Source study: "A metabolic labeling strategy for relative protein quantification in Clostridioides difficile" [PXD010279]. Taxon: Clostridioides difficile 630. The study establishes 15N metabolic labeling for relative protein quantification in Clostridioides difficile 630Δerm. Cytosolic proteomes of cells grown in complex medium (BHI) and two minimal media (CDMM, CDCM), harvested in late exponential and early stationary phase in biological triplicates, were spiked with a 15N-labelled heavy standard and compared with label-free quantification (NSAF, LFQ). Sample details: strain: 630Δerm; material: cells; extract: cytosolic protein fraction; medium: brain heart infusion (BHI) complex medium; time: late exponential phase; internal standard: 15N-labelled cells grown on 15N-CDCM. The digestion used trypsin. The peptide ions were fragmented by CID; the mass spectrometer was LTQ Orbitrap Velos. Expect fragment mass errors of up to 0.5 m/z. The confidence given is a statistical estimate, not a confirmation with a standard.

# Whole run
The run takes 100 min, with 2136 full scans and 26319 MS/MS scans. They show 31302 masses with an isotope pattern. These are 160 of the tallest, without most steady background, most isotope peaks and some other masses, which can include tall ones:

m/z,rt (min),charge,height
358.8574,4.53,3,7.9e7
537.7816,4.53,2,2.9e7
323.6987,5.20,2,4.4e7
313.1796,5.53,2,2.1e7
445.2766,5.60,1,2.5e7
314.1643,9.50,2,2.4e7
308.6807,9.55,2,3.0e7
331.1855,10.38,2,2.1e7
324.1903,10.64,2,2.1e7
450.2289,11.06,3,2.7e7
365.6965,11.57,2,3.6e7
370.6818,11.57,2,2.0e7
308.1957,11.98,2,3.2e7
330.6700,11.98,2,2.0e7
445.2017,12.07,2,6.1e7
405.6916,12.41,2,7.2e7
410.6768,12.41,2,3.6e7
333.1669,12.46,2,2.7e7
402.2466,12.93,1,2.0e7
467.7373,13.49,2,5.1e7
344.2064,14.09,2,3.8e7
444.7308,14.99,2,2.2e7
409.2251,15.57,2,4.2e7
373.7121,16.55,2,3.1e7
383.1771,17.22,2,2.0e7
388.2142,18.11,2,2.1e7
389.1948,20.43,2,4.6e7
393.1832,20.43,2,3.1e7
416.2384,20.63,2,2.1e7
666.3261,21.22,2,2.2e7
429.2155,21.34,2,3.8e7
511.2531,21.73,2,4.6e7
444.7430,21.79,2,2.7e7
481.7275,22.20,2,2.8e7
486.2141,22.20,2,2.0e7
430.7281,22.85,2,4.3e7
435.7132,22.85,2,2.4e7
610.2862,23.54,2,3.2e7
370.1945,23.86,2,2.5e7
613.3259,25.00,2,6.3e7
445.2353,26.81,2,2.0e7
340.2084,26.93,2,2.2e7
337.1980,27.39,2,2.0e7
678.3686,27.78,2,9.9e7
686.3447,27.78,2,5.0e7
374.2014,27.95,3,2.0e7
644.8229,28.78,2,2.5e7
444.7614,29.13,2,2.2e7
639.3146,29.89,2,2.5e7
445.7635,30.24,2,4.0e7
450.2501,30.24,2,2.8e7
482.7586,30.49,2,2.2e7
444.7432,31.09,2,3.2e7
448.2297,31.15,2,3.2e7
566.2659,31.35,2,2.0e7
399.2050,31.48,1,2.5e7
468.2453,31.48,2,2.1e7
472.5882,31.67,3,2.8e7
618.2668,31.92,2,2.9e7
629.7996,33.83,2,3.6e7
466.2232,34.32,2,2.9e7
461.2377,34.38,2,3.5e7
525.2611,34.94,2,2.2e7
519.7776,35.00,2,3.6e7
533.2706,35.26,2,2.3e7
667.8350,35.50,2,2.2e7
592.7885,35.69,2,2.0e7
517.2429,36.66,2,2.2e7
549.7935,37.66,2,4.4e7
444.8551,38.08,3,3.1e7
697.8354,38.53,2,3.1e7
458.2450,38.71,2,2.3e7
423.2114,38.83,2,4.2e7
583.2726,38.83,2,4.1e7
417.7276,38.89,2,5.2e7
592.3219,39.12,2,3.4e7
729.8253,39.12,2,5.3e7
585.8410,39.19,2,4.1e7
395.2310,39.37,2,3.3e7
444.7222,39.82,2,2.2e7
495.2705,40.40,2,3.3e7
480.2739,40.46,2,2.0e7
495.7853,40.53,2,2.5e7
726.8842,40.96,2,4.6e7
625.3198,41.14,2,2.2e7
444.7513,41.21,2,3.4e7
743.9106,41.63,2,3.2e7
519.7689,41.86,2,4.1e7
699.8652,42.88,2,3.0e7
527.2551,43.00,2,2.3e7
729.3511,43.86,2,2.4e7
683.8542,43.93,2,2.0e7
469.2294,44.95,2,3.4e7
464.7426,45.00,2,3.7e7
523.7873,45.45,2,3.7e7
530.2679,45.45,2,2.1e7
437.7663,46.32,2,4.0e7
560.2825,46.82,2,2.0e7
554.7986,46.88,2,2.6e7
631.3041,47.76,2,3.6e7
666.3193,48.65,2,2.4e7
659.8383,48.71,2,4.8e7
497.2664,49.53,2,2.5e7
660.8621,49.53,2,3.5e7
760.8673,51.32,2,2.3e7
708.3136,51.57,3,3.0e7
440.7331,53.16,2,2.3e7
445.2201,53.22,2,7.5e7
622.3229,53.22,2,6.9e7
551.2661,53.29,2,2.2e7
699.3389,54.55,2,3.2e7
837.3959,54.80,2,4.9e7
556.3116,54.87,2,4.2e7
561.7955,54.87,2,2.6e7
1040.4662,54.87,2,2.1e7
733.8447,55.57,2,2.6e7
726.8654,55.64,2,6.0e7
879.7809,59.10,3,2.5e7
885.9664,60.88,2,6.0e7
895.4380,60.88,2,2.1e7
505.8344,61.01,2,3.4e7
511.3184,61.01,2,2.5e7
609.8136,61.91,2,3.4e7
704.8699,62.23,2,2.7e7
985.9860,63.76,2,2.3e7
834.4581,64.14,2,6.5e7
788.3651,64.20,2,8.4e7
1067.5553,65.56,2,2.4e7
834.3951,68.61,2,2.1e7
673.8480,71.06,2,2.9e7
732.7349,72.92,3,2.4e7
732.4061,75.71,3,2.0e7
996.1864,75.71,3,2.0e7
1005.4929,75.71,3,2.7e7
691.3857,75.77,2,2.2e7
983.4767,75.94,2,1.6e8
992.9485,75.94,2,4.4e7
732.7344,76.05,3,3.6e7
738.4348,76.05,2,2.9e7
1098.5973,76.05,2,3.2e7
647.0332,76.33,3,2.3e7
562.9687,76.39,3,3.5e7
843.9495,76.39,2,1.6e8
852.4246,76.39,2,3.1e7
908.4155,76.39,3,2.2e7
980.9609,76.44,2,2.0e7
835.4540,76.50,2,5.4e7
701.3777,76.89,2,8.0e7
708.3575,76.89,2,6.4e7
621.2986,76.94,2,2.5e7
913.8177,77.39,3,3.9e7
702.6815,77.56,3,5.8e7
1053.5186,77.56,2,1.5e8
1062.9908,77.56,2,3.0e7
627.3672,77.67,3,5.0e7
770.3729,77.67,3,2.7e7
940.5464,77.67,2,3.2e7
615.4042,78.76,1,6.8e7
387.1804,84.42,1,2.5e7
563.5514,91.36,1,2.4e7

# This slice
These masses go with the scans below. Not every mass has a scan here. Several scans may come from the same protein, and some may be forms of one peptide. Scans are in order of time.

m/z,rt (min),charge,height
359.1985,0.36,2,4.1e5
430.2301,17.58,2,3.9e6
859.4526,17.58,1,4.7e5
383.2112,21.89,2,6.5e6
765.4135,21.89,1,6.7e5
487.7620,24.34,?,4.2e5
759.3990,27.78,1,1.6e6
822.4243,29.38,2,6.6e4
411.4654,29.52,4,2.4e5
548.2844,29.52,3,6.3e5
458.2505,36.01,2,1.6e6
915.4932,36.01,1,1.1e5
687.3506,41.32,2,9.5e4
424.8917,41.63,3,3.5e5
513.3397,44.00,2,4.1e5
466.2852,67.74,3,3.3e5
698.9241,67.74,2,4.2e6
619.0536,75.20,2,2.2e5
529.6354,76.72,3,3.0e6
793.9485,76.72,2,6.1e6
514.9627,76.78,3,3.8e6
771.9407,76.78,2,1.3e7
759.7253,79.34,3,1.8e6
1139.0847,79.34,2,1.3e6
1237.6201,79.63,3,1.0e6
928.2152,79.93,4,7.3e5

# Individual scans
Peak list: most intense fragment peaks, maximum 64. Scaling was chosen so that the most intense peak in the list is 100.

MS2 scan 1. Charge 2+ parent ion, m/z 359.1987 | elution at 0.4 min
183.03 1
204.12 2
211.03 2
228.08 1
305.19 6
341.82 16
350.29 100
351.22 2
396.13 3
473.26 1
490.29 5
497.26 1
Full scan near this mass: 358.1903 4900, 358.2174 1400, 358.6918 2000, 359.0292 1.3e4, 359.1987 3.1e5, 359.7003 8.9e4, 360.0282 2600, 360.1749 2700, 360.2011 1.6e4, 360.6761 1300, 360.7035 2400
Best candidate: QVGQTGK, 0.99
Assigned peaks: y3 (305.19), parent-H2O^2 (350.29), b4-NH3 (396.13), y5 (490.29)

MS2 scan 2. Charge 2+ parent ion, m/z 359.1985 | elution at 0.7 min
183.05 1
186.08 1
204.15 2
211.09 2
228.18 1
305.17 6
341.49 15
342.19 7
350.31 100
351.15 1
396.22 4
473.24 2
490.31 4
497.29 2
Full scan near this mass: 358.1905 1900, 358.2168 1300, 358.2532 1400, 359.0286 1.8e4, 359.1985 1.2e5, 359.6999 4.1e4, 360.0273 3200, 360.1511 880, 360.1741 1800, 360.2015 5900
Best candidate: QVGQTGK, 0.99
Assigned peaks: y3 (305.17), parent-H2O^2 (350.31), b4-NH3 (396.22), y5 (490.31)

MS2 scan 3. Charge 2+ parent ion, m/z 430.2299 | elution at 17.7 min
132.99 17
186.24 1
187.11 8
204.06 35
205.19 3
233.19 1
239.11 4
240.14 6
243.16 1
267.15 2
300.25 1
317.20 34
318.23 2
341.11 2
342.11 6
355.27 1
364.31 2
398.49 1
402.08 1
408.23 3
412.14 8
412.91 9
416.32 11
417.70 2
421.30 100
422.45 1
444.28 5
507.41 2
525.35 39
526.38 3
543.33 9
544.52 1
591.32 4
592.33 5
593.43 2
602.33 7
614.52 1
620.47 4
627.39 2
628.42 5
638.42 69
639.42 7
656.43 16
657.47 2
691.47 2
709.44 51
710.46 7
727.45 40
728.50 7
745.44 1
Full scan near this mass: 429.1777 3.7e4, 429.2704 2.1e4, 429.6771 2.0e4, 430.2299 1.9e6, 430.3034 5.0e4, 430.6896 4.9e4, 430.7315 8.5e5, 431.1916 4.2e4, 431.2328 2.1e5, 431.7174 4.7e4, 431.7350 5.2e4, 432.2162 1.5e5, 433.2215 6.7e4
Best candidate: EKGEVLAN, 0.99
Assigned peaks: y1 (132.99), y2-NH3 (187.11), y2 (204.06), b2-H2O (240.14), y3 (317.20), y4 (416.32), parent-H2O^2 (421.30), b4 (444.28), b5-H2O (525.35), b5 (543.33), b5+i (544.52), y6 (602.33), a6 (628.42), b6-H2O (638.42), b6 (656.43), b6+i (657.47), b7-H2O (709.44), b7 (727.45), b7+i (728.50)

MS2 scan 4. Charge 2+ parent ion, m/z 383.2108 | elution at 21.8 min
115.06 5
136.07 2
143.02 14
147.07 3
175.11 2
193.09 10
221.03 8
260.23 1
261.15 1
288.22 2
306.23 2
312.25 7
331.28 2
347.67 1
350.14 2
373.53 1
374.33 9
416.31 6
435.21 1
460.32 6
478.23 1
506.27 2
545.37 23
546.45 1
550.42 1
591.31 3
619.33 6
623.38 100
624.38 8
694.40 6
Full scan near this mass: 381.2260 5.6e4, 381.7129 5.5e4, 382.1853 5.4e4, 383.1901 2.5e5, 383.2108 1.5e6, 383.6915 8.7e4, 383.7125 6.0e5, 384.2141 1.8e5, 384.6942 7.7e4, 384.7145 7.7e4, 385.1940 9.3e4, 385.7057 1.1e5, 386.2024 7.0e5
Best candidate: AAYEAIK, 0.99
Assigned peaks: a2 (115.06), immonium Y (136.07), b2 (143.02), y1 (147.07), y2 (260.23), y5^2 (312.25), y3 (331.28), parent-H2O^2 (374.33), b4 (435.21), y4 (460.32), b5 (506.27), a6 (591.31), b6 (619.33), y5 (623.38), y5+i (624.38), y6 (694.40)

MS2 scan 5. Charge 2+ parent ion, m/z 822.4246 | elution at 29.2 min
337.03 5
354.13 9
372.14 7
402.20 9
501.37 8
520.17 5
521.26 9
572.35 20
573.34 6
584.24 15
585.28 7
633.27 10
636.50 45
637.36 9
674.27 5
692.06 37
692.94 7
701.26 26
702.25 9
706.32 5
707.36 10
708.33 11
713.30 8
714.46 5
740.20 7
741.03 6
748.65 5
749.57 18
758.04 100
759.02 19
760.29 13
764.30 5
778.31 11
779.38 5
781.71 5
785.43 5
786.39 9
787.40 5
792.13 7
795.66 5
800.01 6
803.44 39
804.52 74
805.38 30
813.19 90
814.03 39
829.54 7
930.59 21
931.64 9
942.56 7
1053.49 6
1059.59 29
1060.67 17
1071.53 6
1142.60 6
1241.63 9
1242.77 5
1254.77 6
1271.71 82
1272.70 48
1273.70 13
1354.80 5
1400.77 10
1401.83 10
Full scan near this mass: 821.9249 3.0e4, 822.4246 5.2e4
Best candidate: KNEPDETKEAVINR as its M+1 isotope, 0.99
Assigned peaks: b3-H2O (354.13), b3 (372.14), y3 (402.20), y4 (501.37), y9-H2O^2 (521.26), y5 (572.35), y5+i (573.34), b5 (584.24), b5+i (585.28), y11^2 (636.50), y12-H2O^2 (692.06), y6 or y12^2 (701.26), b6 (713.30), y13^2 (758.04), a7 (786.39), parent-H2O^2 (813.19), y7 (829.54), y8 (930.59), y8+i (931.64), b8 (942.56), b9-H2O (1053.49), y9 (1059.59), y9+i (1060.67), b9 (1071.53), b10 (1142.60), b11 (1241.63), b11+i (1242.77), y11-NH3 (1254.77), y11 (1271.71), y11+i (1272.70), b12 (1354.80), y12 (1400.77), y12+i (1401.83)

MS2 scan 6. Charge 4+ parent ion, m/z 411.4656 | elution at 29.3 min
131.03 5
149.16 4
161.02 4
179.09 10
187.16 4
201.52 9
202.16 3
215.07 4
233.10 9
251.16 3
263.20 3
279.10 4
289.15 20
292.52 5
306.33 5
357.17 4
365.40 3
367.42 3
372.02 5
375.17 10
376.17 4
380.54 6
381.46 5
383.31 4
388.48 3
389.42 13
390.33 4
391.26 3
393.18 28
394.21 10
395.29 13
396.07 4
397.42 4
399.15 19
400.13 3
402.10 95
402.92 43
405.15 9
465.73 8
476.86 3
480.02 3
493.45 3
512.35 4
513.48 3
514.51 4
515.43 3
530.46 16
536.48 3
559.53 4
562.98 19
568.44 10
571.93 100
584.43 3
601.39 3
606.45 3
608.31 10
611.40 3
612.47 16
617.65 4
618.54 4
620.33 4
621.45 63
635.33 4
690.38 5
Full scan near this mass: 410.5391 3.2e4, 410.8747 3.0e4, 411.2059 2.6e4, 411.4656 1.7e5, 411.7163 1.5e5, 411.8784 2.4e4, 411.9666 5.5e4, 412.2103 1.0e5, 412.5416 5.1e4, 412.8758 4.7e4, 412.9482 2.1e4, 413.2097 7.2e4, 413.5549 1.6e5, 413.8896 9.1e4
Best candidate: KNEPDETKEAVINR, 0.99
Assigned peaks: y3^2 (201.52), a2 (215.07), y2 (289.15), b3 (372.02), b7-NH3^2 or b7-H2O^2 (399.15), y3 (402.10), y8^2 (465.73), y9^2 (530.46), b10-H2O^2 or b10-NH3^2 (562.98), b10^2 (571.93), b11^2 (621.45)

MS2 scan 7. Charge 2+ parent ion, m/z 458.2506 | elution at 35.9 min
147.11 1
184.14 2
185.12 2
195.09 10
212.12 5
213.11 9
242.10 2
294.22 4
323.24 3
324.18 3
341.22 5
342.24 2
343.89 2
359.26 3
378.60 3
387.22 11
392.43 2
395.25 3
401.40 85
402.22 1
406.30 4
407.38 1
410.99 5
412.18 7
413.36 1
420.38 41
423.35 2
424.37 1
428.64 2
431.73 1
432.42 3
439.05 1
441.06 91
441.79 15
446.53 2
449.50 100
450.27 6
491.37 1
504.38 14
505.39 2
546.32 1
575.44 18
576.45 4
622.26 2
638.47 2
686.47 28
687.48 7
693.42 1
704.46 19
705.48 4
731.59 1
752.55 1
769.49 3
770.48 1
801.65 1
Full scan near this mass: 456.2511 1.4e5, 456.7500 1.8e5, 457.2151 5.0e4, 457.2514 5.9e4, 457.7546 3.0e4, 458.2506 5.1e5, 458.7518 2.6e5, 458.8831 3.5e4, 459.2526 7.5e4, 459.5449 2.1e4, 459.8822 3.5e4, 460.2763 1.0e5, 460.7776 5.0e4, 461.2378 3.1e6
Best candidate: NPEAPIFK, 0.99
Assigned peaks: b2-NH3 (195.09), b2 (212.12), y2 (294.22), b3-H2O (323.24), b3 (341.22), b4-NH3 (395.25), y7^2 (401.40), b4 (412.18), b4+i (413.36), parent-H2O^2 (449.50), y4 (504.38), y4+i (505.39), y5 (575.44), y5+i (576.45), b6 (622.26), y6-H2O (686.47), y6 (704.46), y6+i (705.48), b7 (769.49), b7+i (770.48)

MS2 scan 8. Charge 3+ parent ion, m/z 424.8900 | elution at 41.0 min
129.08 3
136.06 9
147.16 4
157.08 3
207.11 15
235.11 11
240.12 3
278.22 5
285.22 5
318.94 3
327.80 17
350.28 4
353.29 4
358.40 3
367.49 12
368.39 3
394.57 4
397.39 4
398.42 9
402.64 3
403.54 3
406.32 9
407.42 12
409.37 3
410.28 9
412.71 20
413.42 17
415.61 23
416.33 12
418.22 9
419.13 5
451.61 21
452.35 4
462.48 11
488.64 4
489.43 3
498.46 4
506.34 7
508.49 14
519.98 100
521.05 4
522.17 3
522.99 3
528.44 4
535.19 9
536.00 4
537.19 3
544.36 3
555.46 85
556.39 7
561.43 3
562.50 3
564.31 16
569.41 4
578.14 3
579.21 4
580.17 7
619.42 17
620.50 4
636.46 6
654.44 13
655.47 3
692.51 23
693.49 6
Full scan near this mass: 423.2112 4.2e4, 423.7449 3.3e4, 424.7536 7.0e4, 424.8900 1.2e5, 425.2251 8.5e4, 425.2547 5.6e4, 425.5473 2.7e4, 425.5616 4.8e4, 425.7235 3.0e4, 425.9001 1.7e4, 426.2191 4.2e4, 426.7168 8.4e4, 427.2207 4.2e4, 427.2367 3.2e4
Best candidate: YADVGIVGDVHK, 0.99
Assigned peaks: immonium Y (136.06), y1 (147.16), a2 (207.11), b2 (235.11), y6^2 (327.80), b3 (350.28), y8^2 (412.71), y9^2 (462.48), y4 (498.46), b5 (506.34), y10^2 (519.98), y5 or y11^2 (555.46), b6 (619.42), b6+i (620.50), y6 (654.44), y6+i (655.47)

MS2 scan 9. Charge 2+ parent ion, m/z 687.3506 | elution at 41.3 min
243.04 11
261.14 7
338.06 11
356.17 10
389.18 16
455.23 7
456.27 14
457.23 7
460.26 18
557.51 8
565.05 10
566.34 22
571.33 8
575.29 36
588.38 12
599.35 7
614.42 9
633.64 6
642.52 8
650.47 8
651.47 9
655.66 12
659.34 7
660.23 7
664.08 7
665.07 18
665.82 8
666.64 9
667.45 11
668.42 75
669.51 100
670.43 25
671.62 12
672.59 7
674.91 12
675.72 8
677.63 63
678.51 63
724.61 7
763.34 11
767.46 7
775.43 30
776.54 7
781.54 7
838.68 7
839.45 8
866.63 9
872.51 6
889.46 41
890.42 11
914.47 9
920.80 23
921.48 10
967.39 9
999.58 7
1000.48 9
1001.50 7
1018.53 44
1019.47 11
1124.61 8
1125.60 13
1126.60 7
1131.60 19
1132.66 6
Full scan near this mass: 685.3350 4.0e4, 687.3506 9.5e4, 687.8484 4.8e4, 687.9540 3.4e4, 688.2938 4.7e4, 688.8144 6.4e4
Best candidate: ELIENSIDAGANK, 0.99
Assigned peaks: y2 (261.14), b3 (356.17), y4 (389.18), y5 (460.26), y11^2 (566.34), a5 (571.33), y6 (575.29), b5 (599.35), b6-H2O (668.42), y8 (775.43), y8+i (776.54), b7-H2O (781.54), y9-NH3 (872.51), y9 (889.46), y9+i (890.42), b8 (914.47), y10-H2O (1000.48), y10 (1018.53), y10+i (1019.47), y11 (1131.60), y11+i (1132.66)

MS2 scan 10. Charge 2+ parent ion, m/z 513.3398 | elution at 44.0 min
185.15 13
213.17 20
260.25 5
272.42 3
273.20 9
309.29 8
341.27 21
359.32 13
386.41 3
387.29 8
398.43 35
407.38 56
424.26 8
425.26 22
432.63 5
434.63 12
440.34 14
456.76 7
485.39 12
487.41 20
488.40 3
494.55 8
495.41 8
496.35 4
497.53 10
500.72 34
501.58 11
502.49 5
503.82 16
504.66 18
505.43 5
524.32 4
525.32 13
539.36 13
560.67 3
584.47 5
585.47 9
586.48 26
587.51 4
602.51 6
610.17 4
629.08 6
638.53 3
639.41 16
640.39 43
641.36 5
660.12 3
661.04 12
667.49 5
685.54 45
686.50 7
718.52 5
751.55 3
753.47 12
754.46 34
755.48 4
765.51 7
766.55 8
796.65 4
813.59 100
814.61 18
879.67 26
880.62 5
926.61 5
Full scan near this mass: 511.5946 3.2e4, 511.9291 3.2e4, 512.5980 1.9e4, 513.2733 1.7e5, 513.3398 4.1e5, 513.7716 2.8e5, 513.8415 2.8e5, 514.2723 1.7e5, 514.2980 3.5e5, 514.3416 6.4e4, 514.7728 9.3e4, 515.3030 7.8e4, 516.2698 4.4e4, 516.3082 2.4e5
Best candidate: LVQVVQVIK, 0.99
Assigned peaks: a2 (185.15), b2 (213.17), y2 (260.25), b3 (341.27), y3 (359.32), y7^2 (407.38), b4 (440.34), y4 (487.41), y4+i (488.40), parent-H2O^2 (504.66), b5 (539.36), y5 (586.48), y5+i (587.51), b6 (667.49), y6 (685.54), y6+i (686.50), b7 (766.55), y7-NH3 (796.65), y7 (813.59), y7+i (814.61), b8 (879.67), b8+i (880.62)

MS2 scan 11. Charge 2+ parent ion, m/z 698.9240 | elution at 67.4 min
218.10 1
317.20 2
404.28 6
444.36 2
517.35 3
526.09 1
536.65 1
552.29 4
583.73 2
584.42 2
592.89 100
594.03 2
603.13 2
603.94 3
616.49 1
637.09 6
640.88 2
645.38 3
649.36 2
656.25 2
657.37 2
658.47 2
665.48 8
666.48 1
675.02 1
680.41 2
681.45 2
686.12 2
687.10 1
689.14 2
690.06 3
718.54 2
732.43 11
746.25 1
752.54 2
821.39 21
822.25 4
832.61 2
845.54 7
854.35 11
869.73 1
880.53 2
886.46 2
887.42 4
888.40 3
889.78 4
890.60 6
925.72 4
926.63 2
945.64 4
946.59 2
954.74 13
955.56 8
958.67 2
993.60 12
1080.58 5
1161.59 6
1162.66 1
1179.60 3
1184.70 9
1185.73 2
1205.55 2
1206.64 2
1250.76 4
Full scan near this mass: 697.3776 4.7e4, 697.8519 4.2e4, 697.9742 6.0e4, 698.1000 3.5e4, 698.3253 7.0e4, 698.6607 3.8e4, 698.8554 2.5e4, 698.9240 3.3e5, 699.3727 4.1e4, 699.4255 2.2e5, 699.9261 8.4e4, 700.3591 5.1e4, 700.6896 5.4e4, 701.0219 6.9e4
Best candidate: VLPELISQLSVAK, 0.99
Assigned peaks: y3 (317.20), y4 (404.28), y5 (517.35), b5 (552.29), y11^2 (592.89), y6 (645.38), y12^2 (649.36), b6 (665.48), b6+i (666.48), parent-H2O^2 (690.06), y7 (732.43), y8 (845.54), b8 (880.53), y9 (958.67), b9 (993.60), b10 (1080.58), b11-H2O (1161.59), b11 (1179.60), y11 (1184.70), y11+i (1185.73), b12 (1250.76)

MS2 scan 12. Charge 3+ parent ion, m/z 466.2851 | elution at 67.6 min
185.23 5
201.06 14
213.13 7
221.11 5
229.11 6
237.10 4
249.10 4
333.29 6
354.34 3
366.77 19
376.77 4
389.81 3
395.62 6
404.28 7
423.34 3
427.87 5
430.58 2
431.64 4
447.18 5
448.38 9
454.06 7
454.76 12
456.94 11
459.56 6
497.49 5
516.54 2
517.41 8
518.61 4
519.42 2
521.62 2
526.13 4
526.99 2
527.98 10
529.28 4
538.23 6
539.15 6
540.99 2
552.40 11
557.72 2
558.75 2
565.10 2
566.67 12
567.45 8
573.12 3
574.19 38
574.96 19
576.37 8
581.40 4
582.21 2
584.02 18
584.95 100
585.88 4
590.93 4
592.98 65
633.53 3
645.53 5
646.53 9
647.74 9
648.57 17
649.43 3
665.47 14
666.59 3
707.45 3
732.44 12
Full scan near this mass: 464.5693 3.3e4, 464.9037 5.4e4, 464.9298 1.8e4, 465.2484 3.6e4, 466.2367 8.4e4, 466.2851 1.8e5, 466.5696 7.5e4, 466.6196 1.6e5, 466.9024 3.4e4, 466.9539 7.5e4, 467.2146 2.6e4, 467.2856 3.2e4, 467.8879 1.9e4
Same neutral mass as scan 11, at another charge and at about the same time. Shared peaks include scan 11's b5, b6, y4, y5, y7 and y11^2.
Best candidate: VLPELISQLSVAK, 0.99
Assigned peaks: a2 (185.23), y2-NH3 (201.06), b2 (213.13), y7^2 (366.77), y4 (404.28), y5 (517.41), b5 (552.40), y11-H2O^2 (584.02), y11^2 (592.98), b6 (665.47), b6+i (666.59), y7 (732.44)

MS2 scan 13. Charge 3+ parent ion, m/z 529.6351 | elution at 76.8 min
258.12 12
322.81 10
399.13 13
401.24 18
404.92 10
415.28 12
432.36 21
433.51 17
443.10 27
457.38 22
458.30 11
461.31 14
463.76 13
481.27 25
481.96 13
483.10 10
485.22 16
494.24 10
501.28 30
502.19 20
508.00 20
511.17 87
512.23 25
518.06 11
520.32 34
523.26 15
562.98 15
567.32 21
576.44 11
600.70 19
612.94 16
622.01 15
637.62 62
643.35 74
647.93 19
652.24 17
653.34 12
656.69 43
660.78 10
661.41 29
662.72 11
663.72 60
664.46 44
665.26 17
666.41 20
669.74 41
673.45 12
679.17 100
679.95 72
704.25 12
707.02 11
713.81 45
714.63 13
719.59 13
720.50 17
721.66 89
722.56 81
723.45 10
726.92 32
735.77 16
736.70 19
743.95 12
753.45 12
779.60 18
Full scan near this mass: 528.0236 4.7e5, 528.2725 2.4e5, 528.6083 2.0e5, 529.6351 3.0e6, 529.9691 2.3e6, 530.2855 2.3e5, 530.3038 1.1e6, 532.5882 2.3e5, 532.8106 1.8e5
Best candidate: AADPIVVLFGATSIGR, 0.90
Assigned peaks: b3 (258.12), y8^2 (404.92), y4 (432.36), y9^2 (461.31), b9^2 (463.76), y10^2 (511.17), b6 (567.32), b13^2 (622.01), y7 (661.41), b7 (666.41), b15^2 (707.02), b8 (779.60)

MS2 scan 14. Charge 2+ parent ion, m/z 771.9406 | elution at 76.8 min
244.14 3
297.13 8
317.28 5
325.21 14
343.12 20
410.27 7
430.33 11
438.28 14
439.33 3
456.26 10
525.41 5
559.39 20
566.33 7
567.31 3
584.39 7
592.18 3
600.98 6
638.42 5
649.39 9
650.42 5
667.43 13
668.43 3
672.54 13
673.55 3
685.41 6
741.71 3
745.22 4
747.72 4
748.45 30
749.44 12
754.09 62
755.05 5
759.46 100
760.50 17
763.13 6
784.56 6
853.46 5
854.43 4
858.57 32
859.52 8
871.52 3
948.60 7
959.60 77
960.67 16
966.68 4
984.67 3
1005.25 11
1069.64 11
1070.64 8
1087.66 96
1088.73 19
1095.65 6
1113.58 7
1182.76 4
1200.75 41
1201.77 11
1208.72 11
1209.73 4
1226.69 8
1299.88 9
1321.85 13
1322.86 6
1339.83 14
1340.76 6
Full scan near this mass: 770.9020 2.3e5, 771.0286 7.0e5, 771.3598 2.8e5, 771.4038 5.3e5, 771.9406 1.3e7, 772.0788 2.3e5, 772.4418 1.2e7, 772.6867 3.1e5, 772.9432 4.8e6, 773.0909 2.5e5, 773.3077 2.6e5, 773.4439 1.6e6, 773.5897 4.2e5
Best candidate: ENVIQTVSLELLGK, 0.99
Assigned peaks: b2 (244.14), y3 (317.28), b3-H2O (325.21), b3 (343.12), y4 (430.33), b4-H2O (438.28), b4 (456.26), y5 (559.39), b5-H2O (566.33), b5 (584.39), y11^2 (600.98), b6-H2O (667.43), y6 (672.54), y6+i (673.55), b6 (685.41), y7 (759.46), y7+i (760.50), parent-H2O^2 (763.13), b7 (784.56), b8-H2O (853.46), y8 (858.57), y8+i (859.52), b8 (871.52), y9 (959.60), y9+i (960.67), b9-H2O (966.68), b9 (984.67), y10-H2O (1069.64), y10 (1087.66), y10+i (1088.73), b10-H2O (1095.65), b10 (1113.58), y11-H2O (1182.76), y11 (1200.75), y11+i (1201.77), b11-H2O (1208.72), b11 (1226.69), y12 (1299.88), b12-H2O (1321.85), b12 (1339.83), b12+i (1340.76)

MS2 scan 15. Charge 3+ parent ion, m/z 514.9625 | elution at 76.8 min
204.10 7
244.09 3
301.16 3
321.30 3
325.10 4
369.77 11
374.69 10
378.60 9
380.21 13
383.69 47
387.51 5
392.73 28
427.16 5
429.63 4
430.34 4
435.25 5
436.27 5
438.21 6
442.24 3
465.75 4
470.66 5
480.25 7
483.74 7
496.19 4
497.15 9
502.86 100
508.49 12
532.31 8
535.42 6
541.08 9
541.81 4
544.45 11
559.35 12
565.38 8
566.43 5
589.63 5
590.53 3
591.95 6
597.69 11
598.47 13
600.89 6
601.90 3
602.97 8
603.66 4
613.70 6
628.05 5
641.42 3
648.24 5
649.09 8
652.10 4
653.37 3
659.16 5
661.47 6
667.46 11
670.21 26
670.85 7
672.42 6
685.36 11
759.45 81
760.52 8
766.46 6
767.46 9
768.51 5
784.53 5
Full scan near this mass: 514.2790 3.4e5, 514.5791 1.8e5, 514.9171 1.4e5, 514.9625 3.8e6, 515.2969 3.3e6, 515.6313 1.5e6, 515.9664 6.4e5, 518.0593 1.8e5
The same neutral mass as scan 14, at another charge and at about the same time. Recurring here: that scan's b2, b6, b7, y4, y5, y6 and y7.
Best candidate: ENVIQTVSLELLGK, 0.99
Assigned peaks: y2 (204.10), b2 (244.09), y7^2 (380.21), b7-H2O^2 (383.69), b7^2 (392.73), y4 (430.34), y10^2 (544.45), y5 (559.35), b6-H2O (667.46), b12^2 (670.21), y6 (672.42), b6 (685.36), y7 (759.45), y7+i (760.52), b7 (784.53)

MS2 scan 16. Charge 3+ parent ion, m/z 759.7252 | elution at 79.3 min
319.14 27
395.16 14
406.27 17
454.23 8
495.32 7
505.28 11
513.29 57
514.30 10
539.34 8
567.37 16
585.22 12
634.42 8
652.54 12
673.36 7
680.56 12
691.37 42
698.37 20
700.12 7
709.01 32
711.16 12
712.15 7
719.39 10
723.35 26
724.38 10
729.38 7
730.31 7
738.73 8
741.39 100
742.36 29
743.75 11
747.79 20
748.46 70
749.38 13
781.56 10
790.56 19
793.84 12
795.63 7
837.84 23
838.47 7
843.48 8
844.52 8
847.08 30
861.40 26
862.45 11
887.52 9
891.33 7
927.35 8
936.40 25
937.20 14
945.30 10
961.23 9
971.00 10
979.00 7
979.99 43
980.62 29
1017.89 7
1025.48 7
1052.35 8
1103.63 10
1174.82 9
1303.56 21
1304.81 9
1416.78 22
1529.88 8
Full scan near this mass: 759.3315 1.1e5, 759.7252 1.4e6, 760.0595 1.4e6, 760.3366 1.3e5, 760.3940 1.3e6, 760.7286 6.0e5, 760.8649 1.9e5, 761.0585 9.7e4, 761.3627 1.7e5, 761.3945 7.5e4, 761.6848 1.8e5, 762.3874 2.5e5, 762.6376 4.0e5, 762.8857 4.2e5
Best candidate: ENLDILYELAEIIGGEVSGSR, 0.99
Assigned peaks: y3 (319.14), y4 (406.27), b4-H2O (454.23), y5 (505.28), b5-H2O (567.37), b5 (585.22), y6 (634.42), b11^2 (652.54), y7-H2O (673.36), y7 (691.37), b6 (698.37), y14^2 or b12^2 (709.01), y8-H2O (730.31), y8 (748.46), y8+i (749.38), y15-H2O^2 (781.56), y15^2 (790.56), b14^2 (793.84), y16^2 (847.08), y9 or b7 (861.40), b17-H2O^2 (927.35), b17^2 (936.40), y18^2 (961.23), b18-H2O^2 (971.00), b18^2 (979.99), y19^2 (1017.89), b20^2 (1052.35), y11 or b9 (1103.63), b11 (1303.56), y14 or b12 (1416.78), b13 (1529.88)

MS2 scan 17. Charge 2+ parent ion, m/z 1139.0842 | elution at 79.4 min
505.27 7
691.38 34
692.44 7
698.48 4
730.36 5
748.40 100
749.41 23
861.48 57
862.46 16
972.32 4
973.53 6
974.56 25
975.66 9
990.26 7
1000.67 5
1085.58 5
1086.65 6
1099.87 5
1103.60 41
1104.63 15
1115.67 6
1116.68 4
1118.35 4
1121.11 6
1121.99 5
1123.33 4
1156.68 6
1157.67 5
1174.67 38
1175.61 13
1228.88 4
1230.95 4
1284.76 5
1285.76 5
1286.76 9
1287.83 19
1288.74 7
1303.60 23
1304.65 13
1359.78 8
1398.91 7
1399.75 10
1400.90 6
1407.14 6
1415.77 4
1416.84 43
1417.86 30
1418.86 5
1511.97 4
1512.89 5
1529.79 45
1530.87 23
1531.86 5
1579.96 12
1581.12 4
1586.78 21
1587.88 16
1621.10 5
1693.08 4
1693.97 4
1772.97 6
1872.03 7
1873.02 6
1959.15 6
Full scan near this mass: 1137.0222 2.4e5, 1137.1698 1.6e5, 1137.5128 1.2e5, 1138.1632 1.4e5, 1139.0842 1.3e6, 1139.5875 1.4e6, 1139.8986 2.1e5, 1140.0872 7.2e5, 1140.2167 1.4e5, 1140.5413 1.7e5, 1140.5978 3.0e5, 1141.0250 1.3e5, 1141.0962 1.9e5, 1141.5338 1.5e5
The same neutral mass as scan 16, at another charge and at about the same time. Shared peaks include scan 16's b6, b11, b13, y5, y7 and y8.
Best candidate: ENLDILYELAEIIGGEVSGSR, 0.99
Assigned peaks: y5 (505.27), y7 (691.38), y7+i (692.44), b6 (698.48), y8-H2O (730.36), y8 (748.40), y8+i (749.41), y9 or b7 (861.48), b8-NH3 (973.53), y10 (974.56), y10+i (975.66), y11 or b9 (1103.60), y12 (1174.67), y12+i (1175.61), b11-NH3 (1286.76), y13 (1287.83), y13+i (1288.74), b11 (1303.60), b11+i (1304.65), b12-NH3 or y14-NH3 (1399.75), y14 (1416.84), y14+i (1417.86), b13-H2O (1511.97), b13-NH3 (1512.89), b13 (1529.79), b13+i (1530.87), y15 (1579.96), y15+i (1581.12), b14 (1586.78), b14+i (1587.88), b16 (1772.97), b17 (1872.03), b17+i (1873.02), b18 (1959.15)

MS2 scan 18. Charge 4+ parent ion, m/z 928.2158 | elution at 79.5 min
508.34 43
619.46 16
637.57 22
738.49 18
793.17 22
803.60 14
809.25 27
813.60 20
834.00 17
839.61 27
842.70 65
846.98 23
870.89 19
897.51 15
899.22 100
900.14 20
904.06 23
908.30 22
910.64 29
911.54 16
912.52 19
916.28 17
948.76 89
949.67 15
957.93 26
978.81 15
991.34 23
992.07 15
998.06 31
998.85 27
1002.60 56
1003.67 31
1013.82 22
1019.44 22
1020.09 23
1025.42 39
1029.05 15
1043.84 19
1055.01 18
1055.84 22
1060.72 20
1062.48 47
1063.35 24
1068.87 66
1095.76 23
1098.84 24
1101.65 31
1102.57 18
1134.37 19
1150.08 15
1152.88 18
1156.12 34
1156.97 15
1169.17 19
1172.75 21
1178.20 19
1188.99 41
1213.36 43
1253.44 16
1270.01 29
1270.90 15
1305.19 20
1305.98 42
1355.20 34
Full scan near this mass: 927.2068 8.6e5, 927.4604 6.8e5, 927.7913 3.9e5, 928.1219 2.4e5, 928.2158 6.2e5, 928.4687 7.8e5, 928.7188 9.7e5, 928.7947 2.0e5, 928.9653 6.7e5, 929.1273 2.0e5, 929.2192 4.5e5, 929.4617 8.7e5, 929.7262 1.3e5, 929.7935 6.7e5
Best candidate: VEGLIDTLAHYGADEVIVVDDEALAVYTTEPYTK, 0.90
Assigned peaks: y4 (508.34), y5-H2O (619.46), y5 (637.57), y6 (738.49), b15^2 (793.17), a8 (813.60), y7 (839.61), b16^2 (842.70), b17^2 (899.22), b9 (912.52), b18^2 (948.76), b19^2 (998.06), y8 (1002.60), y8+i (1003.67), b20^2 (1055.84), y9 (1101.65), y9+i (1102.57), y10 (1172.75), b23^2 (1213.36), b24^2 (1270.01), b25^2 (1305.19)

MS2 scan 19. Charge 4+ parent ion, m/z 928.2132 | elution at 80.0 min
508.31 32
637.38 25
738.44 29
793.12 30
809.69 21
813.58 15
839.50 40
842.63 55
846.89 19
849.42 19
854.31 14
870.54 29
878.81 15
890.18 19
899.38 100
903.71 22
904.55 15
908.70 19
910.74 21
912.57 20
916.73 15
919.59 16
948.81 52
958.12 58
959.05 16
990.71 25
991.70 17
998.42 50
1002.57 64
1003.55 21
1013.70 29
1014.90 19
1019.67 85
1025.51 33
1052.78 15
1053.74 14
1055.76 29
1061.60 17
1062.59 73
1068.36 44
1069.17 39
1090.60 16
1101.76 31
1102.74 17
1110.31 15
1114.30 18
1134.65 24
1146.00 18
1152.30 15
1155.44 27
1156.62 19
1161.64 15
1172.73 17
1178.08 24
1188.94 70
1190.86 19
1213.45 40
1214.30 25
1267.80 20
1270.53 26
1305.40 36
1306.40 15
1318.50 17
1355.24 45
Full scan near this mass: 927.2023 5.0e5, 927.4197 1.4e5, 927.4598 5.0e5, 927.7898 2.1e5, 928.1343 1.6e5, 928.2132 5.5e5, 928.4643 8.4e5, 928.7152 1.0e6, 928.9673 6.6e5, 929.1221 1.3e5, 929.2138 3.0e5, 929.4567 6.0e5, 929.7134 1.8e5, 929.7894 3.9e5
The same precursor as scan 18 and at about the same time. Recurring here: that scan's b25^2, y4, y5, y6, y7, y8, y9 and y10.
Best candidate: VEGLIDTLAHYGADEVIVVDDEALAVYTTEPYTK, 0.90
Assigned peaks: y4 (508.31), y5 (637.38), y6 (738.44), b15^2 (793.12), a8 (813.58), y7 (839.50), b16^2 (842.63), b17-H2O^2 (890.18), b17^2 (899.38), b9 (912.57), b18^2 (948.81), b19^2 (998.42), y8 (1002.57), y8+i (1003.55), b20^2 (1055.76), y9 (1101.76), y9+i (1102.74), y32^3 (1161.64), y10 (1172.73), b23^2 (1213.45), b25^2 (1305.40)

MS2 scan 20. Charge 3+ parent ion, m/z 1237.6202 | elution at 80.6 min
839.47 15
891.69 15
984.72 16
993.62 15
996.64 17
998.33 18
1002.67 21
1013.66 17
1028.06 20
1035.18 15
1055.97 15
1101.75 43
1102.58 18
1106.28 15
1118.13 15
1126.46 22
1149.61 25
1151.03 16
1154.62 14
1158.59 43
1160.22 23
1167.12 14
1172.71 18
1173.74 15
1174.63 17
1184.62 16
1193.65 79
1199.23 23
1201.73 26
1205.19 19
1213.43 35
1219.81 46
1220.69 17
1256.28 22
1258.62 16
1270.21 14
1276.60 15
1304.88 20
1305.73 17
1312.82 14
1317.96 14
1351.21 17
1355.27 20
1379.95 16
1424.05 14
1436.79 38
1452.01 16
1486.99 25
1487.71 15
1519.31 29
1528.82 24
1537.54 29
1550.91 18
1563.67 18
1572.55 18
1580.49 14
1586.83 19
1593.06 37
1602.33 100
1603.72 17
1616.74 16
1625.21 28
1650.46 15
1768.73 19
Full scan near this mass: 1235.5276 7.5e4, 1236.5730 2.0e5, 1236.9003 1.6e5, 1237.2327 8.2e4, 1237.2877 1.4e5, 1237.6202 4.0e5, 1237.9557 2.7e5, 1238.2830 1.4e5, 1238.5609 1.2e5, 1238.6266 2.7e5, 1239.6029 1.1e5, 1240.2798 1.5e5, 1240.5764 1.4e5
Best candidate: VEGLIDTLAHYGADEVIVVDDEALAVYTTEPYTK as its M+1 isotope, 0.70
Assigned peaks: y7 (839.47), b19^2 (998.33), y8 (1002.67), y9 (1101.75), y9+i (1102.58), y10 (1172.71), y10+i (1173.74), b23^2 (1213.43), b28^2 (1486.99), b29^2 (1537.54), b30-H2O^2 (1593.06), b31^2 (1650.46)

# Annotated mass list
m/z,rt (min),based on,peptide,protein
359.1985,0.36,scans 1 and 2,QVGQTGK,etfA3
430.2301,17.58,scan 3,EKGEVLAN,etfA3
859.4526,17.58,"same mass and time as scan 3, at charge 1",EKGEVLAN,etfA3
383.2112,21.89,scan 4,AAYEAIK,etfA3
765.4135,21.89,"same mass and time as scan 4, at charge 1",AAYEAIK,etfA3
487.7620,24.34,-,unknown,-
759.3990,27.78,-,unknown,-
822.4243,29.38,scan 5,KNEPDETKEAVINR as its M+1 isotope,etfA3
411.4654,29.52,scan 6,KNEPDETKEAVINR,etfA3
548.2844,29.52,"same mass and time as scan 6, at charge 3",KNEPDETKEAVINR,etfA3
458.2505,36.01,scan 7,NPEAPIFK,etfA3
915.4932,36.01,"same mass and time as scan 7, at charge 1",NPEAPIFK,etfA3
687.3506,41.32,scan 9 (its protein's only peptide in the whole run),ELIENSIDAGANK,mutL (rests on one peptide)
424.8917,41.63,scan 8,YADVGIVGDVHK,etfA3
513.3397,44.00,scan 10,LVQVVQVIK,etfA3
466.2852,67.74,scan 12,VLPELISQLSVAK,etfA3
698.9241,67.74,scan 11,VLPELISQLSVAK,etfA3
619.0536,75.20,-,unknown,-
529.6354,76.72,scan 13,AADPIVVLFGATSIGR,etfA3
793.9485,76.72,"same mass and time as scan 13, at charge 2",AADPIVVLFGATSIGR,etfA3
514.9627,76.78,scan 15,ENVIQTVSLELLGK,etfA3
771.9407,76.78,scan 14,ENVIQTVSLELLGK,etfA3
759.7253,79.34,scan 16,ENLDILYELAEIIGGEVSGSR,etfA3
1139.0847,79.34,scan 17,ENLDILYELAEIIGGEVSGSR,etfA3
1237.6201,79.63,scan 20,VEGLIDTLAHYGADEVIVVDDEALAVYTTEPYTK as its M+1 isotope (uncertain),"etfA3, if the peptide is right"
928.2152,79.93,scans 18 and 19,VEGLIDTLAHYGADEVIVVDDEALAVYTTEPYTK,etfA3

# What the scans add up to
- Scans 1, 2, 3, 4, 5, 6, 7, 8, 10, 11, 12, 13, 14, 15, 16, 17, 18 and 19: 12 peptides of Electron transfer flavoprotein subunit alpha (etfA3, Q18AQ5). These scans cover residues 12-25, 46-102, 166-179, 190-198, 223-243, 256-262 and 296-336 of its 336 residues. Scan 20 may belong here too.